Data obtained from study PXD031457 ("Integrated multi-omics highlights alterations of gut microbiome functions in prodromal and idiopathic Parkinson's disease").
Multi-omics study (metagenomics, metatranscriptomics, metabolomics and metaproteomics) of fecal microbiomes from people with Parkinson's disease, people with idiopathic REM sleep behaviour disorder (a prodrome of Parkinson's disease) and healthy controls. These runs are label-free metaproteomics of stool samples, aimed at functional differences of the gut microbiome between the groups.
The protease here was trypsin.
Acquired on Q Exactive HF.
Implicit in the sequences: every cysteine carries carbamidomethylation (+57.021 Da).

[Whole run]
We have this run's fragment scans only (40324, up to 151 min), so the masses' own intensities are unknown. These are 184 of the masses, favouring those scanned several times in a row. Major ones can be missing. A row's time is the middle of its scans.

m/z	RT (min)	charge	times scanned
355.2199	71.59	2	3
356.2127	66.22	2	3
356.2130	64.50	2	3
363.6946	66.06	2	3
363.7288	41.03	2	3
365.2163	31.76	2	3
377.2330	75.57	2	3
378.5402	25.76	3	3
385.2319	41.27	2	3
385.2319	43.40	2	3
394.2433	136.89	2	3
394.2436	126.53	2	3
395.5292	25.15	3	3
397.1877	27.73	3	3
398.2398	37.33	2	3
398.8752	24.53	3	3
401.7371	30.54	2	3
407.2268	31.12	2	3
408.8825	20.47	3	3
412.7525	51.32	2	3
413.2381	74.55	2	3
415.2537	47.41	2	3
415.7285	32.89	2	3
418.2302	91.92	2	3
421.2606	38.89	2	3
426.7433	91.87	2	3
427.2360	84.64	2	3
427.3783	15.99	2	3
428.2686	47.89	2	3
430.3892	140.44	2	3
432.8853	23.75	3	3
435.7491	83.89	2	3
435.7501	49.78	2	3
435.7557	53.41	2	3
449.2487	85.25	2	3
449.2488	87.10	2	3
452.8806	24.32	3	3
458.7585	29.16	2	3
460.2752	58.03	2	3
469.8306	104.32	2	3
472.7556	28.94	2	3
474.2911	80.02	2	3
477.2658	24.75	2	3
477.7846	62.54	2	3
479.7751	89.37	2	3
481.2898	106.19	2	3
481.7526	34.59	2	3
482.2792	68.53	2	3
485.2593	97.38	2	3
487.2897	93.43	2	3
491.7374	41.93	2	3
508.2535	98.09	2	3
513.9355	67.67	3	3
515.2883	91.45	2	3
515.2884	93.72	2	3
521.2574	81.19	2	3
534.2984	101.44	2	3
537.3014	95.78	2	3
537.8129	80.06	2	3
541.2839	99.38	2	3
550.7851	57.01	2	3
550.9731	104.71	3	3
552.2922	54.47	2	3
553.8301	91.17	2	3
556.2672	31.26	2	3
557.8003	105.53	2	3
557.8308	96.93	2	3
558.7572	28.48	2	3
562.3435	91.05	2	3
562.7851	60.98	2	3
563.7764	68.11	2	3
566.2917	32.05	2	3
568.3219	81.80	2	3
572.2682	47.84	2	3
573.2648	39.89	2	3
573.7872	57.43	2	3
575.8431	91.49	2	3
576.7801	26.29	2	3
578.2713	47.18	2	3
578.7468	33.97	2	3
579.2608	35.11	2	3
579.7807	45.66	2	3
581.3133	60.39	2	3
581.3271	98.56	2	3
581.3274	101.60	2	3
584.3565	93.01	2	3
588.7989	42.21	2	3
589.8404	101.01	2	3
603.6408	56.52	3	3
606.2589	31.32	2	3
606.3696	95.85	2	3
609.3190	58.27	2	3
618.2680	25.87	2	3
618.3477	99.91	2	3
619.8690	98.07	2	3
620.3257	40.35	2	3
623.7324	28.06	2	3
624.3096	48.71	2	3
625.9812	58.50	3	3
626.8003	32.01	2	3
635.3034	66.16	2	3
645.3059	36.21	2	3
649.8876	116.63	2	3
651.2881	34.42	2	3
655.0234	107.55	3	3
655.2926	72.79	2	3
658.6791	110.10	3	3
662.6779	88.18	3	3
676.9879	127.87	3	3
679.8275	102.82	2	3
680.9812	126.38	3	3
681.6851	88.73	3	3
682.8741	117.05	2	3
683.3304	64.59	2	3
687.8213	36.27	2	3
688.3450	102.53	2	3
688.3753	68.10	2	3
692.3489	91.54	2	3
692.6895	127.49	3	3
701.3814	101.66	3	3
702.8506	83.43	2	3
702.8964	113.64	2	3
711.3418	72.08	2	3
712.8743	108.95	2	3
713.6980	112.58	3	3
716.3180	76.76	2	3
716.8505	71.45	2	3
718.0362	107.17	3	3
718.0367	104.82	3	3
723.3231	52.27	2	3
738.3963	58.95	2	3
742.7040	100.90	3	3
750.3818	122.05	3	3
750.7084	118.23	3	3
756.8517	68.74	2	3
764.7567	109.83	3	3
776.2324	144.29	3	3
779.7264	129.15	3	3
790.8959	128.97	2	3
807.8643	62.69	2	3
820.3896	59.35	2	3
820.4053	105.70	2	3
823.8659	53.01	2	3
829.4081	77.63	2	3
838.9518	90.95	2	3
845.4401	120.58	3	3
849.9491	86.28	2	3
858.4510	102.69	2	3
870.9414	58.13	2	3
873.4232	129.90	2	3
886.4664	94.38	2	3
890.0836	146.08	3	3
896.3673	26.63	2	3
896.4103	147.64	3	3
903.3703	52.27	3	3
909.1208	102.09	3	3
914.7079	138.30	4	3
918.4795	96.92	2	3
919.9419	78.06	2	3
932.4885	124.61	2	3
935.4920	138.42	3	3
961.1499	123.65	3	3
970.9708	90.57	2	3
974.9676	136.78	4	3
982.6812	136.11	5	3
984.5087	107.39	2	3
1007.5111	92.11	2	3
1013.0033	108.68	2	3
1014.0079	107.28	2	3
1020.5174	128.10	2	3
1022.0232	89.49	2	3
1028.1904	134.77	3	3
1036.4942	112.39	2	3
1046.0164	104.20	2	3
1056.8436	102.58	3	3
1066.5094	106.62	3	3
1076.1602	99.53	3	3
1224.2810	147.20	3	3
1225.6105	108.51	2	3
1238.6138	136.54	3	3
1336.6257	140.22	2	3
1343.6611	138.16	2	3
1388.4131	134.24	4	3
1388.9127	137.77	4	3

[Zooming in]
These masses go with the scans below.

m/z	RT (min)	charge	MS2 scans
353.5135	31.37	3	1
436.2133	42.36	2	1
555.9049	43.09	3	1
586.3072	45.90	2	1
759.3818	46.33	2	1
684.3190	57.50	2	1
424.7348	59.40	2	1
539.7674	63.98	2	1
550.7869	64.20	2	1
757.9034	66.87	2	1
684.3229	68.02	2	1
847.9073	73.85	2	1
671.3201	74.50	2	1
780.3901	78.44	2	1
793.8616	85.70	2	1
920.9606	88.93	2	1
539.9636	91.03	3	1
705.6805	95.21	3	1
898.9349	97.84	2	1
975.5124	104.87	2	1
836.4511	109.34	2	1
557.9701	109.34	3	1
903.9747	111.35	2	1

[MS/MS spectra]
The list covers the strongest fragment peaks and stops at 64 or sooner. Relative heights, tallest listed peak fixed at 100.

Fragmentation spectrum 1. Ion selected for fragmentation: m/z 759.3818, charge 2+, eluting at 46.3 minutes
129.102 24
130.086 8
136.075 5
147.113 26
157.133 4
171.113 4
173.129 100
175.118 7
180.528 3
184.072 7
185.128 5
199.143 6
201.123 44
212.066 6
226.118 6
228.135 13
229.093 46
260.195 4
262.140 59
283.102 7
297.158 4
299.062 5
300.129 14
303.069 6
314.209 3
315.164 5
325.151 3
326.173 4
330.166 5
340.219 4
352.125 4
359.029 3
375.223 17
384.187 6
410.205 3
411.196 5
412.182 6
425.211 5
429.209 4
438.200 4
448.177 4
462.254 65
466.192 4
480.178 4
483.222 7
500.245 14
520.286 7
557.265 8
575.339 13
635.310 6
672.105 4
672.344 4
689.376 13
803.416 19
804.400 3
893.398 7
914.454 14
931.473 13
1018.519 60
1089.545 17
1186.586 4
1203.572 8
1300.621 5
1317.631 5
Annotation: y(1) +K = 147.113, y(5) = 575.339, y(6) +N = 689.376, y(7) +N = 803.416, y(8) +Q = 931.473, y(9) +S = 1018.519, y(10) +A = 1089.545, y(11) +N = 1203.572, y(12) +N = 1317.631, b(2) +SL = 201.123, b(3) +N = 315.164, b(4) +N = 429.209, b(5) +A = 500.245, y(1)-H2O = 129.102, y(1)-NH3 = 130.086, y(6)-NH3 = 672.344, y(8)-NH3 = 914.454, y(11)-NH3 = 1186.586, y(12)-NH3 = 1300.621, b(3)-H2O = 297.158, b(4)-H2O = 411.196, b(4)-NH3 = 412.182, b(5)-NH3 = 483.222, a(2) = 173.129, LN internal = 228.135, NN internal = 229.093, NNA internal = 300.129, SIE internal = 330.166
Proposed peptide: SLNNASQNNVSIEK (99%)

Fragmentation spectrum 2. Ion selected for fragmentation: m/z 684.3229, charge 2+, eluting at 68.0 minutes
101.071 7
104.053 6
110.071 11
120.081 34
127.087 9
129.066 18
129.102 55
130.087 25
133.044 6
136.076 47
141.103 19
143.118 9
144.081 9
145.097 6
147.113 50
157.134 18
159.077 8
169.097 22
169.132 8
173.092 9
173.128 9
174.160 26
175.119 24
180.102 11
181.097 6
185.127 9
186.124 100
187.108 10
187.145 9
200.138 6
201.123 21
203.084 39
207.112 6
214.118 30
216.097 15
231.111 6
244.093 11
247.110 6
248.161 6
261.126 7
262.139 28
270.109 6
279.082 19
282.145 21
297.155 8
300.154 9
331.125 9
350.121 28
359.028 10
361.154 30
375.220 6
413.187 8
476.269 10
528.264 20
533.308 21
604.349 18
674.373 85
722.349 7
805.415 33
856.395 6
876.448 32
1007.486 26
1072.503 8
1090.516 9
Annotation: y(1) +K = 147.113, y(2) +D = 262.139, y(3) +I = 375.220, y(4) +T = 476.269, y(6) +PT = 674.373, y(7) +M = 805.415, y(8) +A = 876.448, y(9) +M = 1007.486, b(2) +NV = 214.118, b(3) +M[Oxidation] = 361.154, y(1)-H2O = 129.102, y(1)-NH3 = 130.087, y(10)-CH4SO = 1090.516, b(3)-CH4SO = 297.155, a(2) = 186.124, PTT-H2O internal = 282.145, PTT internal = 300.154, M[Oxidation]MA internal = 350.121, PTTID internal = 528.264, M immonium = 104.053
Proposed peptide: NVM[Oxidation]MAMPTTIDK (99%)

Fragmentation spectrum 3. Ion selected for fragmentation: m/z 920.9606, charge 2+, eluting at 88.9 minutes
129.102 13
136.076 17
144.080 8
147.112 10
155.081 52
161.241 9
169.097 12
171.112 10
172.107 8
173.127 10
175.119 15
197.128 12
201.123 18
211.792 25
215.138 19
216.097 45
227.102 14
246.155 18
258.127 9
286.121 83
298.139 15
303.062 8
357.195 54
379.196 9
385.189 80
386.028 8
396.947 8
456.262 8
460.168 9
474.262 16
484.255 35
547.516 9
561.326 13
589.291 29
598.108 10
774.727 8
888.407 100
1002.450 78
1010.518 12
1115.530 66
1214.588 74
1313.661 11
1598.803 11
Annotation: y(1) +R = 175.119, y(2) +A = 246.155, y(4) +VE = 474.262, y(5) +D = 589.291, y(8) +PSD = 888.407, y(9) +N = 1002.450, y(10) +I = 1115.530, y(11) +V = 1214.588, y(12) +V = 1313.661, y(15) +PGM = 1598.803, y(3)-H2O = 357.195, y(4)-H2O = 456.262, b(4)-H2O = 379.196, a(2) = 215.138, PG internal = 155.081, PGM internal = 286.121, PGMV internal = 385.189, PGMVV internal = 484.255
Proposed peptide: EIPGMVVINPSDDVEAR (99%)

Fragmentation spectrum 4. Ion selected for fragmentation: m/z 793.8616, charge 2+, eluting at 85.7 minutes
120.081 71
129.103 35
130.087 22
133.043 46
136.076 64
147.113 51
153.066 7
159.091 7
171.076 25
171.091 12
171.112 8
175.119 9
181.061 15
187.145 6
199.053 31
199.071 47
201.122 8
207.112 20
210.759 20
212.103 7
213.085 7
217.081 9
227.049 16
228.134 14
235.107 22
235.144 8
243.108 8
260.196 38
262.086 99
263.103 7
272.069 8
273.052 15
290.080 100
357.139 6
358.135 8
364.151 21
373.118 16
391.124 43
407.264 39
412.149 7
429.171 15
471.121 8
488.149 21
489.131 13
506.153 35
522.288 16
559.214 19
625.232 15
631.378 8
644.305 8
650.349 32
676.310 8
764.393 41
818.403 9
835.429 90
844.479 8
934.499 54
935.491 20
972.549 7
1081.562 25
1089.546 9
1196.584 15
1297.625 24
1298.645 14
Annotation: y(1) +K = 147.113, y(2) +I = 260.196, y(3) +F = 407.264, y(4) +D = 522.288, y(6) +GA = 650.349, y(7) +N = 764.393, y(8) +A = 835.429, y(9) +V = 934.499, y(10) +F = 1081.562, y(11) +D = 1196.584, y(12) +T = 1297.625, b(2) +CE = 290.080, b(3) +T = 391.124, b(4) +D = 506.153, y(1)-H2O = 129.103, y(1)-NH3 = 130.087, y(8)-NH3 = 818.403, b(2)-H2O = 272.069, b(3)-H2O = 373.118, b(4)-H2O = 488.149, a(1) = 133.043, a(2) = 262.086, VA internal = 171.112, TD-H2O internal = 199.071, TD internal = 217.081, DF-CO internal = 235.107, ANG internal = 243.108, DF internal = 263.103, NGAD internal = 358.135, TDF internal = 364.151, F immonium = 120.081, y(9) iso1 = 935.491, y(12) iso1 = 1298.645
Proposed peptide: CETDFVANGADFIK (99%)

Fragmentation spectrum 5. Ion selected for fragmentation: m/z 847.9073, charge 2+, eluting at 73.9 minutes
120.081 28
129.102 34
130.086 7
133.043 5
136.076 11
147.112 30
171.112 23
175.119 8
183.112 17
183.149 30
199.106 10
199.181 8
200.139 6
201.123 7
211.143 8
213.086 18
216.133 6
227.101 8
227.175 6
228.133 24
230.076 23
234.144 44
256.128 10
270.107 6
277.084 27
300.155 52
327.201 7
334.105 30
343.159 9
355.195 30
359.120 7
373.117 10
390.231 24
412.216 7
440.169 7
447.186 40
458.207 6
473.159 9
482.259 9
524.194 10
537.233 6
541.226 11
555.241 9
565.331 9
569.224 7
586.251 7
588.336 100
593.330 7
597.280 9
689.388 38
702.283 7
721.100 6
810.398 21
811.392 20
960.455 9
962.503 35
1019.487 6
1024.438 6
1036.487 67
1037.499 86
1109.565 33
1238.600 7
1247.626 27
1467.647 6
Annotation: y(1) +K = 147.112, y(2) +S = 234.144, y(4) +GV = 390.231, y(6) +PT = 588.336, y(7) +T = 689.388, y(9) +LC = 962.503, y(10) +F = 1109.565, y(11) +E = 1238.600, y(13) +DN = 1467.647, b(2) +LN = 228.133, b(3) +D = 343.159, b(5) +NE = 586.251, y(1)-H2O = 129.102, y(1)-NH3 = 130.086, y(2)-H2O = 216.133, b(4)-NH3 = 440.169, b(5)-NH3 = 569.224, a(2) = 200.139, PTG internal = 256.128, TPT internal = 300.155, PTGV internal = 355.195, DNE internal = 359.120, NDNE internal = 473.159, F immonium = 120.081, C(cam) immonium = 133.043
Proposed peptide: LNDNEFLCTPTGVSK (99%)

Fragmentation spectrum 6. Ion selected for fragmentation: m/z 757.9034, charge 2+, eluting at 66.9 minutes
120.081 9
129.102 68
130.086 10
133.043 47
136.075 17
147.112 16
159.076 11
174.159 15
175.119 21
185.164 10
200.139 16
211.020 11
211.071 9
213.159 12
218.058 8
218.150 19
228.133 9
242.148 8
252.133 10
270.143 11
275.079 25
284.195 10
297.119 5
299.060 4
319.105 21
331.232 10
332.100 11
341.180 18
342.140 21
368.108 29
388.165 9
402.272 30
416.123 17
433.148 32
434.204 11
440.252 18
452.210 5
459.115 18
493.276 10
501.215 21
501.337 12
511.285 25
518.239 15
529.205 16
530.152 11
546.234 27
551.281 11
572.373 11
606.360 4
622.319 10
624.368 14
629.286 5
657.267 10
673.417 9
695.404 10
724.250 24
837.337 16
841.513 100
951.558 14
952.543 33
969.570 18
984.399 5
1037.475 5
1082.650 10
Annotation: y(1) +K = 147.112, y(2) +A = 218.150, y(3) +L = 331.232, y(4) +A = 402.272, y(5) +V = 501.337, y(6) +A = 572.373, y(7) +T = 673.417, y(9) +PA = 841.513, y(10) +Q = 969.570, y(11) +I = 1082.650, b(2) +TG = 159.076, b(3) +C = 319.105, b(4) +N = 433.148, b(5) +I = 546.234, y(1)-H2O = 129.102, y(1)-NH3 = 130.086, y(2)-H2O = 200.139, y(10)-H2O = 951.558, y(10)-NH3 = 952.543, b(4)-NH3 = 416.123, b(5)-NH3 = 529.205, b(6)-NH3 = 657.267, a(5) = 518.239, AVA internal = 242.148, PAT-H2O internal = 252.133, PAT internal = 270.143, VAL internal = 284.195, GCN internal = 332.100, PATA internal = 341.180, CNI internal = 388.165, PATAV internal = 440.252, PATAVA internal = 511.285, C(cam) immonium = 133.043
Proposed peptide: TGCNIQPATAVALAK (99%)

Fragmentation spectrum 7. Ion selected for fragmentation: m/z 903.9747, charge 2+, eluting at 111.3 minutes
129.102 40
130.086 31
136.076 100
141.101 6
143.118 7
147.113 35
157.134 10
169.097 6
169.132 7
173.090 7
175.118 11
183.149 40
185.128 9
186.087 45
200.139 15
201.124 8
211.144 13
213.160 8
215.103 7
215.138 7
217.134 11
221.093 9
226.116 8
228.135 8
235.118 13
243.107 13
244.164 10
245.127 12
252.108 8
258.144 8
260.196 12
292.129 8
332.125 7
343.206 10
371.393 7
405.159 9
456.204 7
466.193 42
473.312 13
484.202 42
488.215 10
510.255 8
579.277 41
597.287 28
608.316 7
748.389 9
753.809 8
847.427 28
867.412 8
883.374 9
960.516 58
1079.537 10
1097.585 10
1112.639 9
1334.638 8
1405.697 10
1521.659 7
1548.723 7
Annotation: none
Proposed peptide: no reliable match

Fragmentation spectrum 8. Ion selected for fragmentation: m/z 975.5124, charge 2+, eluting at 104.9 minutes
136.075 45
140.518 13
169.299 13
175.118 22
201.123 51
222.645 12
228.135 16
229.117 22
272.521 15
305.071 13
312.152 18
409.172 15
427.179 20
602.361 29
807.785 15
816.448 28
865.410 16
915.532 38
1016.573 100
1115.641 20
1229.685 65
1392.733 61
Annotation: y(1) +R = 175.118, y(5) = 602.361, y(7) +VD = 816.448, y(8) +V = 915.532, y(9) +T = 1016.573, y(10) +V = 1115.641, y(11) +N = 1229.685, y(12) +Y = 1392.733, b(2) +EV = 229.117, b(4)-H2O = 427.179, a(2) = 201.123, Y immonium = 136.075
Proposed peptide: EVESLYNVTVVDVNTIR (99%)

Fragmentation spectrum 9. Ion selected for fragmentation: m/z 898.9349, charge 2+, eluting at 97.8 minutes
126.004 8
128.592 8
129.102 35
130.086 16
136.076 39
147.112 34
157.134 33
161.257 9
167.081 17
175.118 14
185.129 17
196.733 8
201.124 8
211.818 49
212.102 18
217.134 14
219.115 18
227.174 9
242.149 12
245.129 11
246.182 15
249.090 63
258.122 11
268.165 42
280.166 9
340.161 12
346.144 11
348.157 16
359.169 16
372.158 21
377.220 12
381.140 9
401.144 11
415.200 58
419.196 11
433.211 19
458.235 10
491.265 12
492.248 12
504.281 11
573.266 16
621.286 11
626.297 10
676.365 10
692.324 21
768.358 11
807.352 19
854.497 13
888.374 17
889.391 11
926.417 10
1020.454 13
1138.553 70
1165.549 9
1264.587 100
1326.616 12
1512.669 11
Annotation: y(1) +K = 147.112, y(2) +V = 246.182, y(3) +M = 377.220, y(4) +D = 492.248, y(5) +E = 621.286, y(6) +A = 692.324, y(7) +D = 807.352, y(9) +NV = 1020.454, y(11) +PF = 1264.587, b(2) +AL = 185.129, b(4) +TM[Oxidation] = 433.211, y(1)-H2O = 129.102, y(1)-NH3 = 130.086, y(8)-NH3 = 889.391, b(3)-H2O = 268.165, b(4)-H2O = 415.200, a(2) = 157.134, DMV internal = 346.144, TM[Oxidation]V internal = 348.157, PFN internal = 359.169, VPFN internal = 458.235, PFNVD internal = 573.266
Proposed peptide: ALTM[Oxidation]VPFNVDAEDMVK picked at isotope +1 (99%)

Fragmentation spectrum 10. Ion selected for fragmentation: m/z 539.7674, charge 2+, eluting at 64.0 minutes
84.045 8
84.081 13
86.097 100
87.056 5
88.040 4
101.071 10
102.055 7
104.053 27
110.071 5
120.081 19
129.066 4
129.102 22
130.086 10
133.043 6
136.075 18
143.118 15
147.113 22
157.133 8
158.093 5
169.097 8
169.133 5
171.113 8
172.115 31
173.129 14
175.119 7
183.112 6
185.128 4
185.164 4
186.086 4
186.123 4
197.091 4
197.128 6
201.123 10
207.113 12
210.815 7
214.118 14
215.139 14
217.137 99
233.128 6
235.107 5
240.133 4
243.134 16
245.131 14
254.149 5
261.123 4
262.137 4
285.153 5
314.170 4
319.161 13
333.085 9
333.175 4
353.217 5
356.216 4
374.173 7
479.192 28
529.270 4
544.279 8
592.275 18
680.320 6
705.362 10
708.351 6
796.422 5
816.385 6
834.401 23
Annotation: y(1) +K = 147.113, y(2) +D = 262.137, y(3) +G = 319.161, y(4) +C = 479.192, y(5) +I = 592.275, y(6) +I = 705.362, y(7) +E = 834.401, b(2) +MI = 245.131, b(3) +E = 374.173, y(1)-H2O = 129.102, y(1)-NH3 = 130.086, y(7)-H2O = 816.385, a(2) = 217.137, IE-CO internal = 215.139, IE internal = 243.134, CGD internal = 333.085, IEI internal = 356.216, E-H2O immonium = 84.045, K-NH3 immonium = 84.081, L/I immonium = 86.097, D immonium = 88.040, E immonium = 102.055, M immonium = 104.053, C(cam) immonium = 133.043
Proposed peptide: MIEIICGDK (99%)

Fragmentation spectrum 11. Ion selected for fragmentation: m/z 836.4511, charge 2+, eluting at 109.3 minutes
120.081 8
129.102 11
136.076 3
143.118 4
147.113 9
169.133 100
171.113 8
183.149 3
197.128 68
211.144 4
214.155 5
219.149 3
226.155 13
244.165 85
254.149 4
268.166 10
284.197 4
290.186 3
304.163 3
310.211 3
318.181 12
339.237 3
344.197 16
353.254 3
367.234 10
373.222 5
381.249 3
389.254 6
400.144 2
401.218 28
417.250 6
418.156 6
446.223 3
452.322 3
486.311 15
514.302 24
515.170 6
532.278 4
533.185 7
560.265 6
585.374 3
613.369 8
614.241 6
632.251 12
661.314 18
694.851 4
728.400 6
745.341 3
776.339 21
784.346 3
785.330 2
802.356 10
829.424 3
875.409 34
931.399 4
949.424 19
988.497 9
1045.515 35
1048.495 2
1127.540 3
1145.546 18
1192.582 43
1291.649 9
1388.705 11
Annotation: y(1) +K = 147.113, y(2) +P = 244.165, y(4) +SD = 446.223, y(5) +N = 560.265, y(6) +T = 661.314, y(7) +D = 776.339, y(8) +V = 875.409, y(9) +I = 988.497, y(10) +G = 1045.515, y(11) +F = 1192.582, y(12) +V = 1291.649, y(13) +P = 1388.705, y(13)(2+) = 694.851, b(2) +LG = 171.113, b(3) +I = 284.197, b(4) +P = 381.249, y(1)-H2O = 129.102, y(2)-H2O = 226.155, a(2) = 143.118, a(4) = 353.254, GIP internal = 268.166, VFG internal = 304.163, IPV internal = 310.211, FGI internal = 318.181, PVF internal = 344.197, GIPV internal = 367.234, PVFG internal = 401.218, VFGI internal = 417.250, DTNS internal = 418.156, PVFGI internal = 514.302, PVFGIV internal = 613.369, F immonium = 120.081
Proposed peptide: LGIPVFGIVDTNSDPK (99%)

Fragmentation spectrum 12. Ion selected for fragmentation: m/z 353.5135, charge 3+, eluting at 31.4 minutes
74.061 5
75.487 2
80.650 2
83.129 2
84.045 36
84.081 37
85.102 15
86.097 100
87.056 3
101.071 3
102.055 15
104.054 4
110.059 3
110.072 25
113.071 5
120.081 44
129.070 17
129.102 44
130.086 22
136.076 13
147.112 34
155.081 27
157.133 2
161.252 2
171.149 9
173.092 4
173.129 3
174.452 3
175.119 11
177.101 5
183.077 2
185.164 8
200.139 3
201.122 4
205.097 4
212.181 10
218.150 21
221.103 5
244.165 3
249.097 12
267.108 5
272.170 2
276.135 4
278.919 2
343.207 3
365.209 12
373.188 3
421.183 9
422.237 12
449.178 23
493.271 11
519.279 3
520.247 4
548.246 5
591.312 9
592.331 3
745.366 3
Annotation: y(1) +K = 147.112, y(1)(2+) = 74.061, y(2) +A = 218.150, y(3) +F = 365.209, y(4) +G = 422.237, y(5) +A = 493.271, y(6) +V = 592.331, b(8)(2+) = 421.183, y(1)-H2O = 129.102, y(1)-NH3 = 130.086, y(2)-H2O = 200.139, y(2)-NH3 = 201.122, b(2)-H2O = 183.077, b(4)-H2O = 449.178, b(5)-H2O = 548.246, a(1) = 102.055, a(2) = 173.092, AGF internal = 276.135, E-H2O immonium = 84.045, K-NH3 immonium = 84.081, H immonium = 110.072, F immonium = 120.081
Proposed peptide: EAEHVAGFAK (99%)

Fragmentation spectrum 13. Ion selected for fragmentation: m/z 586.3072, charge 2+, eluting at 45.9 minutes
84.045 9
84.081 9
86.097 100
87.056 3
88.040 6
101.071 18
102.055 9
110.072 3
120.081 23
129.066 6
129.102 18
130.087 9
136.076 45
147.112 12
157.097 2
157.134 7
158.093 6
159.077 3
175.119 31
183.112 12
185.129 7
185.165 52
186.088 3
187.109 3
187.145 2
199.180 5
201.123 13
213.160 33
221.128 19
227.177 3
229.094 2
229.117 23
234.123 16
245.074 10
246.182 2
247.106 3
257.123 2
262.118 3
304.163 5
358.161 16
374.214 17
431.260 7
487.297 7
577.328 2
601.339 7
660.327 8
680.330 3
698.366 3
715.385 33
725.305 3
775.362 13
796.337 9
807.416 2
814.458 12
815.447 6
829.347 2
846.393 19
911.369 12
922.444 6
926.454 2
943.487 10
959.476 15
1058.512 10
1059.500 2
Annotation: y(1) +R = 175.119, y(4) +GAA = 374.214, y(5) +L = 487.297, y(6) +N = 601.339, y(7) +N = 715.385, y(8) +V = 814.458, y(9) +E = 943.487, y(10) +D = 1058.512, b(2) +ID = 229.117, b(3) +E = 358.161, b(9) = 926.454, y(1)-NH3 = 158.093, y(7)-NH3 = 698.366, a(2) = 201.123, E-H2O immonium = 84.045, L/I immonium = 86.097, N immonium = 87.056, D immonium = 88.040, E immonium = 102.055, y(10) iso1 = 1059.500
Proposed peptide: IDEVNNLGAAR (99%)

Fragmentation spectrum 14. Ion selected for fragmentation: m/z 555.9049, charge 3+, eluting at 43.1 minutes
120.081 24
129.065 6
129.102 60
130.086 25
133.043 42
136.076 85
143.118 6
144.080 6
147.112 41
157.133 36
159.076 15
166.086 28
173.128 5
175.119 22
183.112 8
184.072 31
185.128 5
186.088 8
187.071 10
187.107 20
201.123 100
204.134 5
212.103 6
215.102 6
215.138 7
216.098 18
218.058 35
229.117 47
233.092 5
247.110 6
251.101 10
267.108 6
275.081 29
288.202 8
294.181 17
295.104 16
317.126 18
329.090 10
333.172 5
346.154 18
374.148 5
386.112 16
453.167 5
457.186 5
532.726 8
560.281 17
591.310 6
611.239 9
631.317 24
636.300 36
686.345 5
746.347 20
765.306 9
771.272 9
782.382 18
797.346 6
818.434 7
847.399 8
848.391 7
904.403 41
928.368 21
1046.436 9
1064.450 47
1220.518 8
Annotation: y(1) +K = 147.112, y(2) +F = 294.181, y(4) +HE = 560.281, y(5) +A = 631.317, y(6) +D = 746.347, y(7) +T = 847.399, y(9) +CG = 1064.450, y(9)(2+) = 532.726, b(2) +VE = 229.117, y(1)-H2O = 129.102, y(1)-NH3 = 130.086, y(9)-H2O = 1046.436, a(2) = 201.123, GCG internal = 275.081, CGV internal = 317.126, GCGV internal = 374.148, DAHE internal = 453.167, F immonium = 120.081, C(cam) immonium = 133.043, y(7) iso1 = 848.391
Proposed peptide: VEGCGVCGTDAHEFK (99%)

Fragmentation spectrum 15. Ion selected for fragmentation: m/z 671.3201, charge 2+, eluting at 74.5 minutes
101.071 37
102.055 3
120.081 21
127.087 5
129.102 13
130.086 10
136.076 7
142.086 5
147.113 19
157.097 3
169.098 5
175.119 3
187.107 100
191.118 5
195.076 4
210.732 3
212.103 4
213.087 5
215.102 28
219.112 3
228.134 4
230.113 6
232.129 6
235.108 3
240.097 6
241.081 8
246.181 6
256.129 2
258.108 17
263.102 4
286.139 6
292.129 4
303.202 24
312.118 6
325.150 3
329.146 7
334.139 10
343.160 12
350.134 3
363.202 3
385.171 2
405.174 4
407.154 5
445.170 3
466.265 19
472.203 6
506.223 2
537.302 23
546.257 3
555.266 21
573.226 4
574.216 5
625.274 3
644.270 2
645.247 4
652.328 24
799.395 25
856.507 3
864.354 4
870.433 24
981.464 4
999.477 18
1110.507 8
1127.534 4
Annotation: y(1) +K = 147.113, y(2) +V = 246.181, y(3) +G = 303.202, y(4) +Y = 466.265, y(5) +A = 537.302, y(6) +D = 652.328, y(7) +F = 799.395, y(8) +A = 870.433, y(9) +E = 999.477, y(10) +Q = 1127.534, b(2) +DV = 215.102, b(3) +Q = 343.160, b(4) +E = 472.203, y(1)-H2O = 129.102, y(1)-NH3 = 130.086, y(9)-H2O = 981.464, y(10)-NH3 = 1110.507, y(10)-H2O(2+) = 555.266, b(3)-H2O = 325.150, a(2) = 187.107, GV internal = 157.097, AF-CO internal = 191.118, AF internal = 219.112, VQ internal = 228.134, QE-CO internal = 230.113, AY internal = 235.108, QE-H2O internal = 240.097, QE internal = 258.108, FD internal = 263.102, AYG internal = 292.129, QEA internal = 329.146, AFD internal = 334.139, DAY internal = 350.134, AFDA internal = 405.174, DAYG internal = 407.154, Q immonium = 101.071, E immonium = 102.055, F immonium = 120.081, Y immonium = 136.076
Proposed peptide: DVQEAFDAYGVK (99%)

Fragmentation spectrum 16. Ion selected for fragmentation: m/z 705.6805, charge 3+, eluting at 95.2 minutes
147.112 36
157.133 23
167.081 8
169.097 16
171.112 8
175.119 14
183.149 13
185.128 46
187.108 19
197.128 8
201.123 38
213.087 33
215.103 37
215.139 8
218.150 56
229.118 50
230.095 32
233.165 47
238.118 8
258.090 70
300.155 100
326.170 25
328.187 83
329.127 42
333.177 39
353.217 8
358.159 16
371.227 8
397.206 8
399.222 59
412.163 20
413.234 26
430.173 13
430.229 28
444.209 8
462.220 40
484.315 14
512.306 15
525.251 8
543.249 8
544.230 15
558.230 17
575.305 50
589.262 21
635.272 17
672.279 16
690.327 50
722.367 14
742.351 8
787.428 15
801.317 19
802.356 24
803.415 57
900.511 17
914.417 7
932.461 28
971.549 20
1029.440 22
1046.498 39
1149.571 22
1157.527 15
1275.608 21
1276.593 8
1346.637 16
Annotation: y(1) +K = 147.112, y(2) +A = 218.150, y(3) +D = 333.177, y(4) +E = 462.220, y(5) +I = 575.305, y(6) +D = 690.327, y(7) +L = 803.415, y(8) +E = 932.461, y(9) +N = 1046.498, y(11) +TQ = 1275.608, y(12) +A = 1346.637, y(14)(2+) +PC = 802.356, b(2) +VD = 215.103, b(3) +L = 328.187, b(4) +A = 399.222, b(5) +L = 512.306, y(2)-NH3 = 201.123, y(4)-H2O = 444.209, y(10)-NH3 = 1157.527, a(2) = 187.108, a(4) = 371.227, a(5) = 484.315, LA-CO internal = 157.133, LA internal = 185.128, DL internal = 229.118, PC-CO internal = 230.095, PC internal = 258.090, DLA internal = 300.155, PCA internal = 329.127, ELD internal = 358.159, DLAL internal = 413.234, PCAT internal = 430.173, PCATQ internal = 558.230, PCATQN internal = 672.279, y(11) iso1 = 1276.593
Proposed peptide: VDLALPCATQNELDIEDAK (99%)

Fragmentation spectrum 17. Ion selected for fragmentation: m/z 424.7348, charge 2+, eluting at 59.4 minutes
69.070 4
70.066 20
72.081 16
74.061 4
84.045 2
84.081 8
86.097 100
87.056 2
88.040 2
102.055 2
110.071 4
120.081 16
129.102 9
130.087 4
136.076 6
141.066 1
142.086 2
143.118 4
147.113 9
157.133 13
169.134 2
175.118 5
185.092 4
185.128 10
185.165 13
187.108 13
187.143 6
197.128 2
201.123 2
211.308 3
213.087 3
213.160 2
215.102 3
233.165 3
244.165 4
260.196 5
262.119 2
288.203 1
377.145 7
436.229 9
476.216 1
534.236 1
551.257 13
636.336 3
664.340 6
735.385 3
Annotation: none
Proposed peptide: unidentified

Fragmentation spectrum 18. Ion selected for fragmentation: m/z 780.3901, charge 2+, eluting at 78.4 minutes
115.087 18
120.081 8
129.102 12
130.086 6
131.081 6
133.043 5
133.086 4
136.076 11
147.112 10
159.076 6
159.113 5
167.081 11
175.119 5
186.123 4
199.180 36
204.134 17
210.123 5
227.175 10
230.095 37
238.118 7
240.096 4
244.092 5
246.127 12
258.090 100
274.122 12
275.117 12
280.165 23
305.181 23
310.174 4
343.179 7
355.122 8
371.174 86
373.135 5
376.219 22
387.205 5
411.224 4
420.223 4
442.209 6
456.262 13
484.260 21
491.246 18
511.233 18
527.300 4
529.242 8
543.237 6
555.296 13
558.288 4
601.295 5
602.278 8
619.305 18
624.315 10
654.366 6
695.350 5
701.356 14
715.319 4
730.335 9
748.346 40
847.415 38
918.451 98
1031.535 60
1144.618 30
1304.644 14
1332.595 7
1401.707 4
Annotation: y(1) +K = 147.112, y(2) +G = 204.134, y(3) +T = 305.181, y(4) +A = 376.219, y(5) +D = 491.246, y(6) +Q = 619.305, y(7) +E = 748.346, y(8) +V = 847.415, y(9) +A = 918.451, y(10) +I = 1031.535, y(11) +L = 1144.618, y(12) +C = 1304.644, y(13) +P = 1401.707, y(13)(2+) = 701.356, b(2) +GT = 159.076, b(5) +PCL = 529.242, y(1)-H2O = 129.102, y(1)-NH3 = 130.086, y(2)-H2O = 186.123, y(6)-H2O = 601.295, y(6)-NH3 = 602.278, y(7)-H2O = 730.335, b(3)-H2O = 238.118, b(5)-H2O = 511.233, b(6)-H2O = 624.315, b(7)-H2O = 695.350, a(2) = 131.081, LI-CO internal = 199.180, LI internal = 227.175, PC-CO internal = 230.095, QD internal = 244.092, CL-CO internal = 246.127, PC internal = 258.090, CL internal = 274.122, EQD-H2O internal = 355.122, PCL internal = 371.174, EQD internal = 373.135, CLI internal = 387.205, PCLI internal = 484.260, PCLIA internal = 555.296, PCLIAV internal = 654.366, C(cam) immonium = 133.043
Proposed peptide: GTPCLIAVEQDATGK (99%)

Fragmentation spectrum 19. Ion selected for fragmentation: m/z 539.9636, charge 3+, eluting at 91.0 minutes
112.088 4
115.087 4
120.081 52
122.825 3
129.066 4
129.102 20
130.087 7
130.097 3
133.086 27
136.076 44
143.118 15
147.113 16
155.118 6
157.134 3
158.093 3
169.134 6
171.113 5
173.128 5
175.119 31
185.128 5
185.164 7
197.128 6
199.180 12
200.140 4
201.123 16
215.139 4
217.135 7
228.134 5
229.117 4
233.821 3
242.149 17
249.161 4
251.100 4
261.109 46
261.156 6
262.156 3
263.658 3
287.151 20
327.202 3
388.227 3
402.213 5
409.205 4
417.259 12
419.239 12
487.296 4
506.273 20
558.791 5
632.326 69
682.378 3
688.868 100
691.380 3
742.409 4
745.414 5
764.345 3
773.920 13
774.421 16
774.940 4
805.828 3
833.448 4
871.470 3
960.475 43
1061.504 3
Annotation: y(1) +R = 175.119, y(3) +PF = 419.239, y(4) +S = 506.273, y(8) = 960.475, y(9)(2+) +R = 558.791, y(10)(2+) +F = 632.326, y(11)(2+) +I = 688.868, y(12)(2+) +I = 745.414, y(13)(2+) +G = 773.920, b(2) +AG = 129.066, b(3) +I = 242.149, y(1)-NH3 = 158.093, y(3)-NH3 = 402.213, GI-CO internal = 143.118, PV-CO internal = 169.134, GI internal = 171.113, PV internal = 197.128, VE-CO internal = 201.123, VE internal = 229.117, IF internal = 261.156, IFR internal = 417.259, R-NH3 immonium = 112.088, F immonium = 120.081, y(13)(2+) iso1 = 774.421
Proposed peptide: AGIIFRPVEESPFR (99%)

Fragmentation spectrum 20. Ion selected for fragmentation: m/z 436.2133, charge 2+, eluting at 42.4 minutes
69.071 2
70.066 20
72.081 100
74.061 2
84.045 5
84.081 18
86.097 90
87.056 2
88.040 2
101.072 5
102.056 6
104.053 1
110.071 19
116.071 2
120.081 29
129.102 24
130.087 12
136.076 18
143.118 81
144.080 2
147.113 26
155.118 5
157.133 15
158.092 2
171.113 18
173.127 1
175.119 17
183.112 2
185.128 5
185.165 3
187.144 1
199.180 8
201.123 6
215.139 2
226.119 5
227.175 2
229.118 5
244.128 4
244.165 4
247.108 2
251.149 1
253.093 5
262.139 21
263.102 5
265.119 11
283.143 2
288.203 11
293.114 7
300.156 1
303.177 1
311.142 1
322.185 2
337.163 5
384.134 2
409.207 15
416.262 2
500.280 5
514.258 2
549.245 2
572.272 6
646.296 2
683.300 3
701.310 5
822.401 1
Annotation: y(1) +K = 147.113, y(2) +D = 262.139, y(3) +F = 409.207, y(4) +Y = 572.272, y(5) +E = 701.310, b(2) +GL = 171.113, b(3) +E = 300.156, y(1)-H2O = 129.102, y(1)-NH3 = 130.087, y(2)-H2O = 244.128, y(5)-H2O = 683.300, a(2) = 143.118, FD internal = 263.102, EY-CO internal = 265.119, YF-CO internal = 283.143, EY internal = 293.114, YF internal = 311.142, E-H2O immonium = 84.045, K-NH3 immonium = 84.081, L/I immonium = 86.097, D immonium = 88.040, E immonium = 102.056, F immonium = 120.081, Y immonium = 136.076
Proposed peptide: GLEYFDK (90%)

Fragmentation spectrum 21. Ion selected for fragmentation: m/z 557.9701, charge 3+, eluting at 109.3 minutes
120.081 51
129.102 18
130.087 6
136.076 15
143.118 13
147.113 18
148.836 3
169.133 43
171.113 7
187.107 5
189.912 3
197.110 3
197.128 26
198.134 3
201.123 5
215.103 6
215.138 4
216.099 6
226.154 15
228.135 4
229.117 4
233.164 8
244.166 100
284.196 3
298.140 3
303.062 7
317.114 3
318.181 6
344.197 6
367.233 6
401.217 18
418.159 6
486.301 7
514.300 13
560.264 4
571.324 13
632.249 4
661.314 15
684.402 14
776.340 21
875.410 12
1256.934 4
Same neutral mass as scan 11, in a different charge state and at about the same time. Recurring here: scan 11's b(2), b(3), y(1), y(2), y(5), y(6), y(7) and y(8).
Annotation: y(1) +K = 147.113, y(2) +P = 244.166, y(5) +NSD = 560.264, y(6) +T = 661.314, y(7) +D = 776.340, y(8) +V = 875.410, b(2) +LG = 171.113, b(3) +I = 284.196, b(7) = 684.402, y(1)-H2O = 129.102, y(1)-NH3 = 130.087, y(2)-H2O = 226.154, y(4)-NH3(2+) = 215.103, a(2) = 143.118, PV-CO internal = 169.133, PV internal = 197.128, TN internal = 216.099, NSD internal = 317.114, FGI internal = 318.181, PVF internal = 344.197, GIPV internal = 367.233, PVFG internal = 401.217, DTNS internal = 418.159, PVFGI internal = 514.300, F immonium = 120.081, PV internal iso1 = 198.134
Proposed peptide: LGIPVFGIVDTNSDPK (99%)

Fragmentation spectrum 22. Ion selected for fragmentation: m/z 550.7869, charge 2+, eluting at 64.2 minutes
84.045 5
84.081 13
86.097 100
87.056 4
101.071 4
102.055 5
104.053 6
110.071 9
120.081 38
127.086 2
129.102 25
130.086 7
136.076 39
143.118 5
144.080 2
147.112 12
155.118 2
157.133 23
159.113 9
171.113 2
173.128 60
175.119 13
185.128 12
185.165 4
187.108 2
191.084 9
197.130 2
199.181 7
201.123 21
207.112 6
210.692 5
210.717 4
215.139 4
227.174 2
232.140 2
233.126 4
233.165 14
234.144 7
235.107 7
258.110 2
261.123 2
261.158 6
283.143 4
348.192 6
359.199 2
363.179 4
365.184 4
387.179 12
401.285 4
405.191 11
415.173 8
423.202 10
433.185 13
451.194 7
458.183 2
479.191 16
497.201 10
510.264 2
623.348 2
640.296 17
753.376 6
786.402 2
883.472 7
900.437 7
Annotation: y(1) +K = 147.112, y(2) +S = 234.144, y(3) +M = 365.184, y(6) +SST = 640.296, y(7) +I = 753.376, y(8) +F = 900.437, b(2) +SI = 201.123, b(3) +F = 348.192, y(1)-H2O = 129.102, y(1)-NH3 = 130.086, a(2) = 173.128, IF-CO internal = 233.165, IF internal = 261.158, K-NH3 immonium = 84.081, L/I immonium = 86.097, M immonium = 104.053, F immonium = 120.081
Proposed peptide: SIFISSTMSK (99%)

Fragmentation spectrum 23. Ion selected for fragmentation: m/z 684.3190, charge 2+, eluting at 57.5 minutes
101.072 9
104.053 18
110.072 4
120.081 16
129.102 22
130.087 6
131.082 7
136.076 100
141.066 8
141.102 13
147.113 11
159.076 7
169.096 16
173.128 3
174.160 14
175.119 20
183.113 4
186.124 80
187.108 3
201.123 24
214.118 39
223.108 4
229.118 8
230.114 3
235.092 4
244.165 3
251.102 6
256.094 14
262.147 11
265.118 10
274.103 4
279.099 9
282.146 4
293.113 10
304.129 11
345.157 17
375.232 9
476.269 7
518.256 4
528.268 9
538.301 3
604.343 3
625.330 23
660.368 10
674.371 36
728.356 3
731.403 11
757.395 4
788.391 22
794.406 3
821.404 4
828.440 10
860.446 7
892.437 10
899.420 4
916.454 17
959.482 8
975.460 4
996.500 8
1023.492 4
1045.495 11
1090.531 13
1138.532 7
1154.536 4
The same precursor as scan 2, but 11 min earlier. A modification may sit on another residue here, which would move the fragments between the two sites. Shared peaks include scan 2's b(2), y(1), y(4) and y(6).
Annotation: y(1) +K = 147.113, y(2) +D = 262.147, y(3) +I = 375.232, y(4) +T = 476.269, y(6) +PT = 674.371, y(7) +M[Oxidation] = 821.404, y(8) +A = 892.437, y(9) +M = 1023.492, y(10) +M = 1154.536, b(2) +NV = 214.118, b(3) +M = 345.157, y(1)-H2O = 129.102, y(1)-NH3 = 130.087, y(8)-CH4SO = 828.440, y(9)-CH4SO = 959.482, y(10)-CH4SO = 1090.531, a(2) = 186.124, PTTID internal = 528.268, M immonium = 104.053
Proposed peptide: NVMMAM[Oxidation]PTTIDK (99%)

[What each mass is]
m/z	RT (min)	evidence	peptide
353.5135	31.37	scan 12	EAEHVAGFAK
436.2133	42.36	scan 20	GLEYFDK
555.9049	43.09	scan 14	VEGCGVCGTDAHEFK
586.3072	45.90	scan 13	IDEVNNLGAAR
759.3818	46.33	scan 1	SLNNASQNNVSIEK
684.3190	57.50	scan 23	NVMMAM[Oxidation]PTTIDK
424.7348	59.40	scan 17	unlabelled
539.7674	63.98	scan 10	MIEIICGDK
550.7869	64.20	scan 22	SIFISSTMSK
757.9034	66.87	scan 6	TGCNIQPATAVALAK
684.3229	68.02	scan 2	NVM[Oxidation]MAMPTTIDK
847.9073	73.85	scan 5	LNDNEFLCTPTGVSK
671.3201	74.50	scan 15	DVQEAFDAYGVK
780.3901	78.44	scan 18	GTPCLIAVEQDATGK
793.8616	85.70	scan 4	CETDFVANGADFIK
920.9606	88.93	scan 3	EIPGMVVINPSDDVEAR
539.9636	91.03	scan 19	AGIIFRPVEESPFR
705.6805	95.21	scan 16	VDLALPCATQNELDIEDAK
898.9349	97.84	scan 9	ALTM[Oxidation]VPFNVDAEDMVK picked at isotope +1
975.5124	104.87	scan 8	EVESLYNVTVVDVNTIR
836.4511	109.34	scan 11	LGIPVFGIVDTNSDPK
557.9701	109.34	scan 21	LGIPVFGIVDTNSDPK
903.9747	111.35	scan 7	unlabelled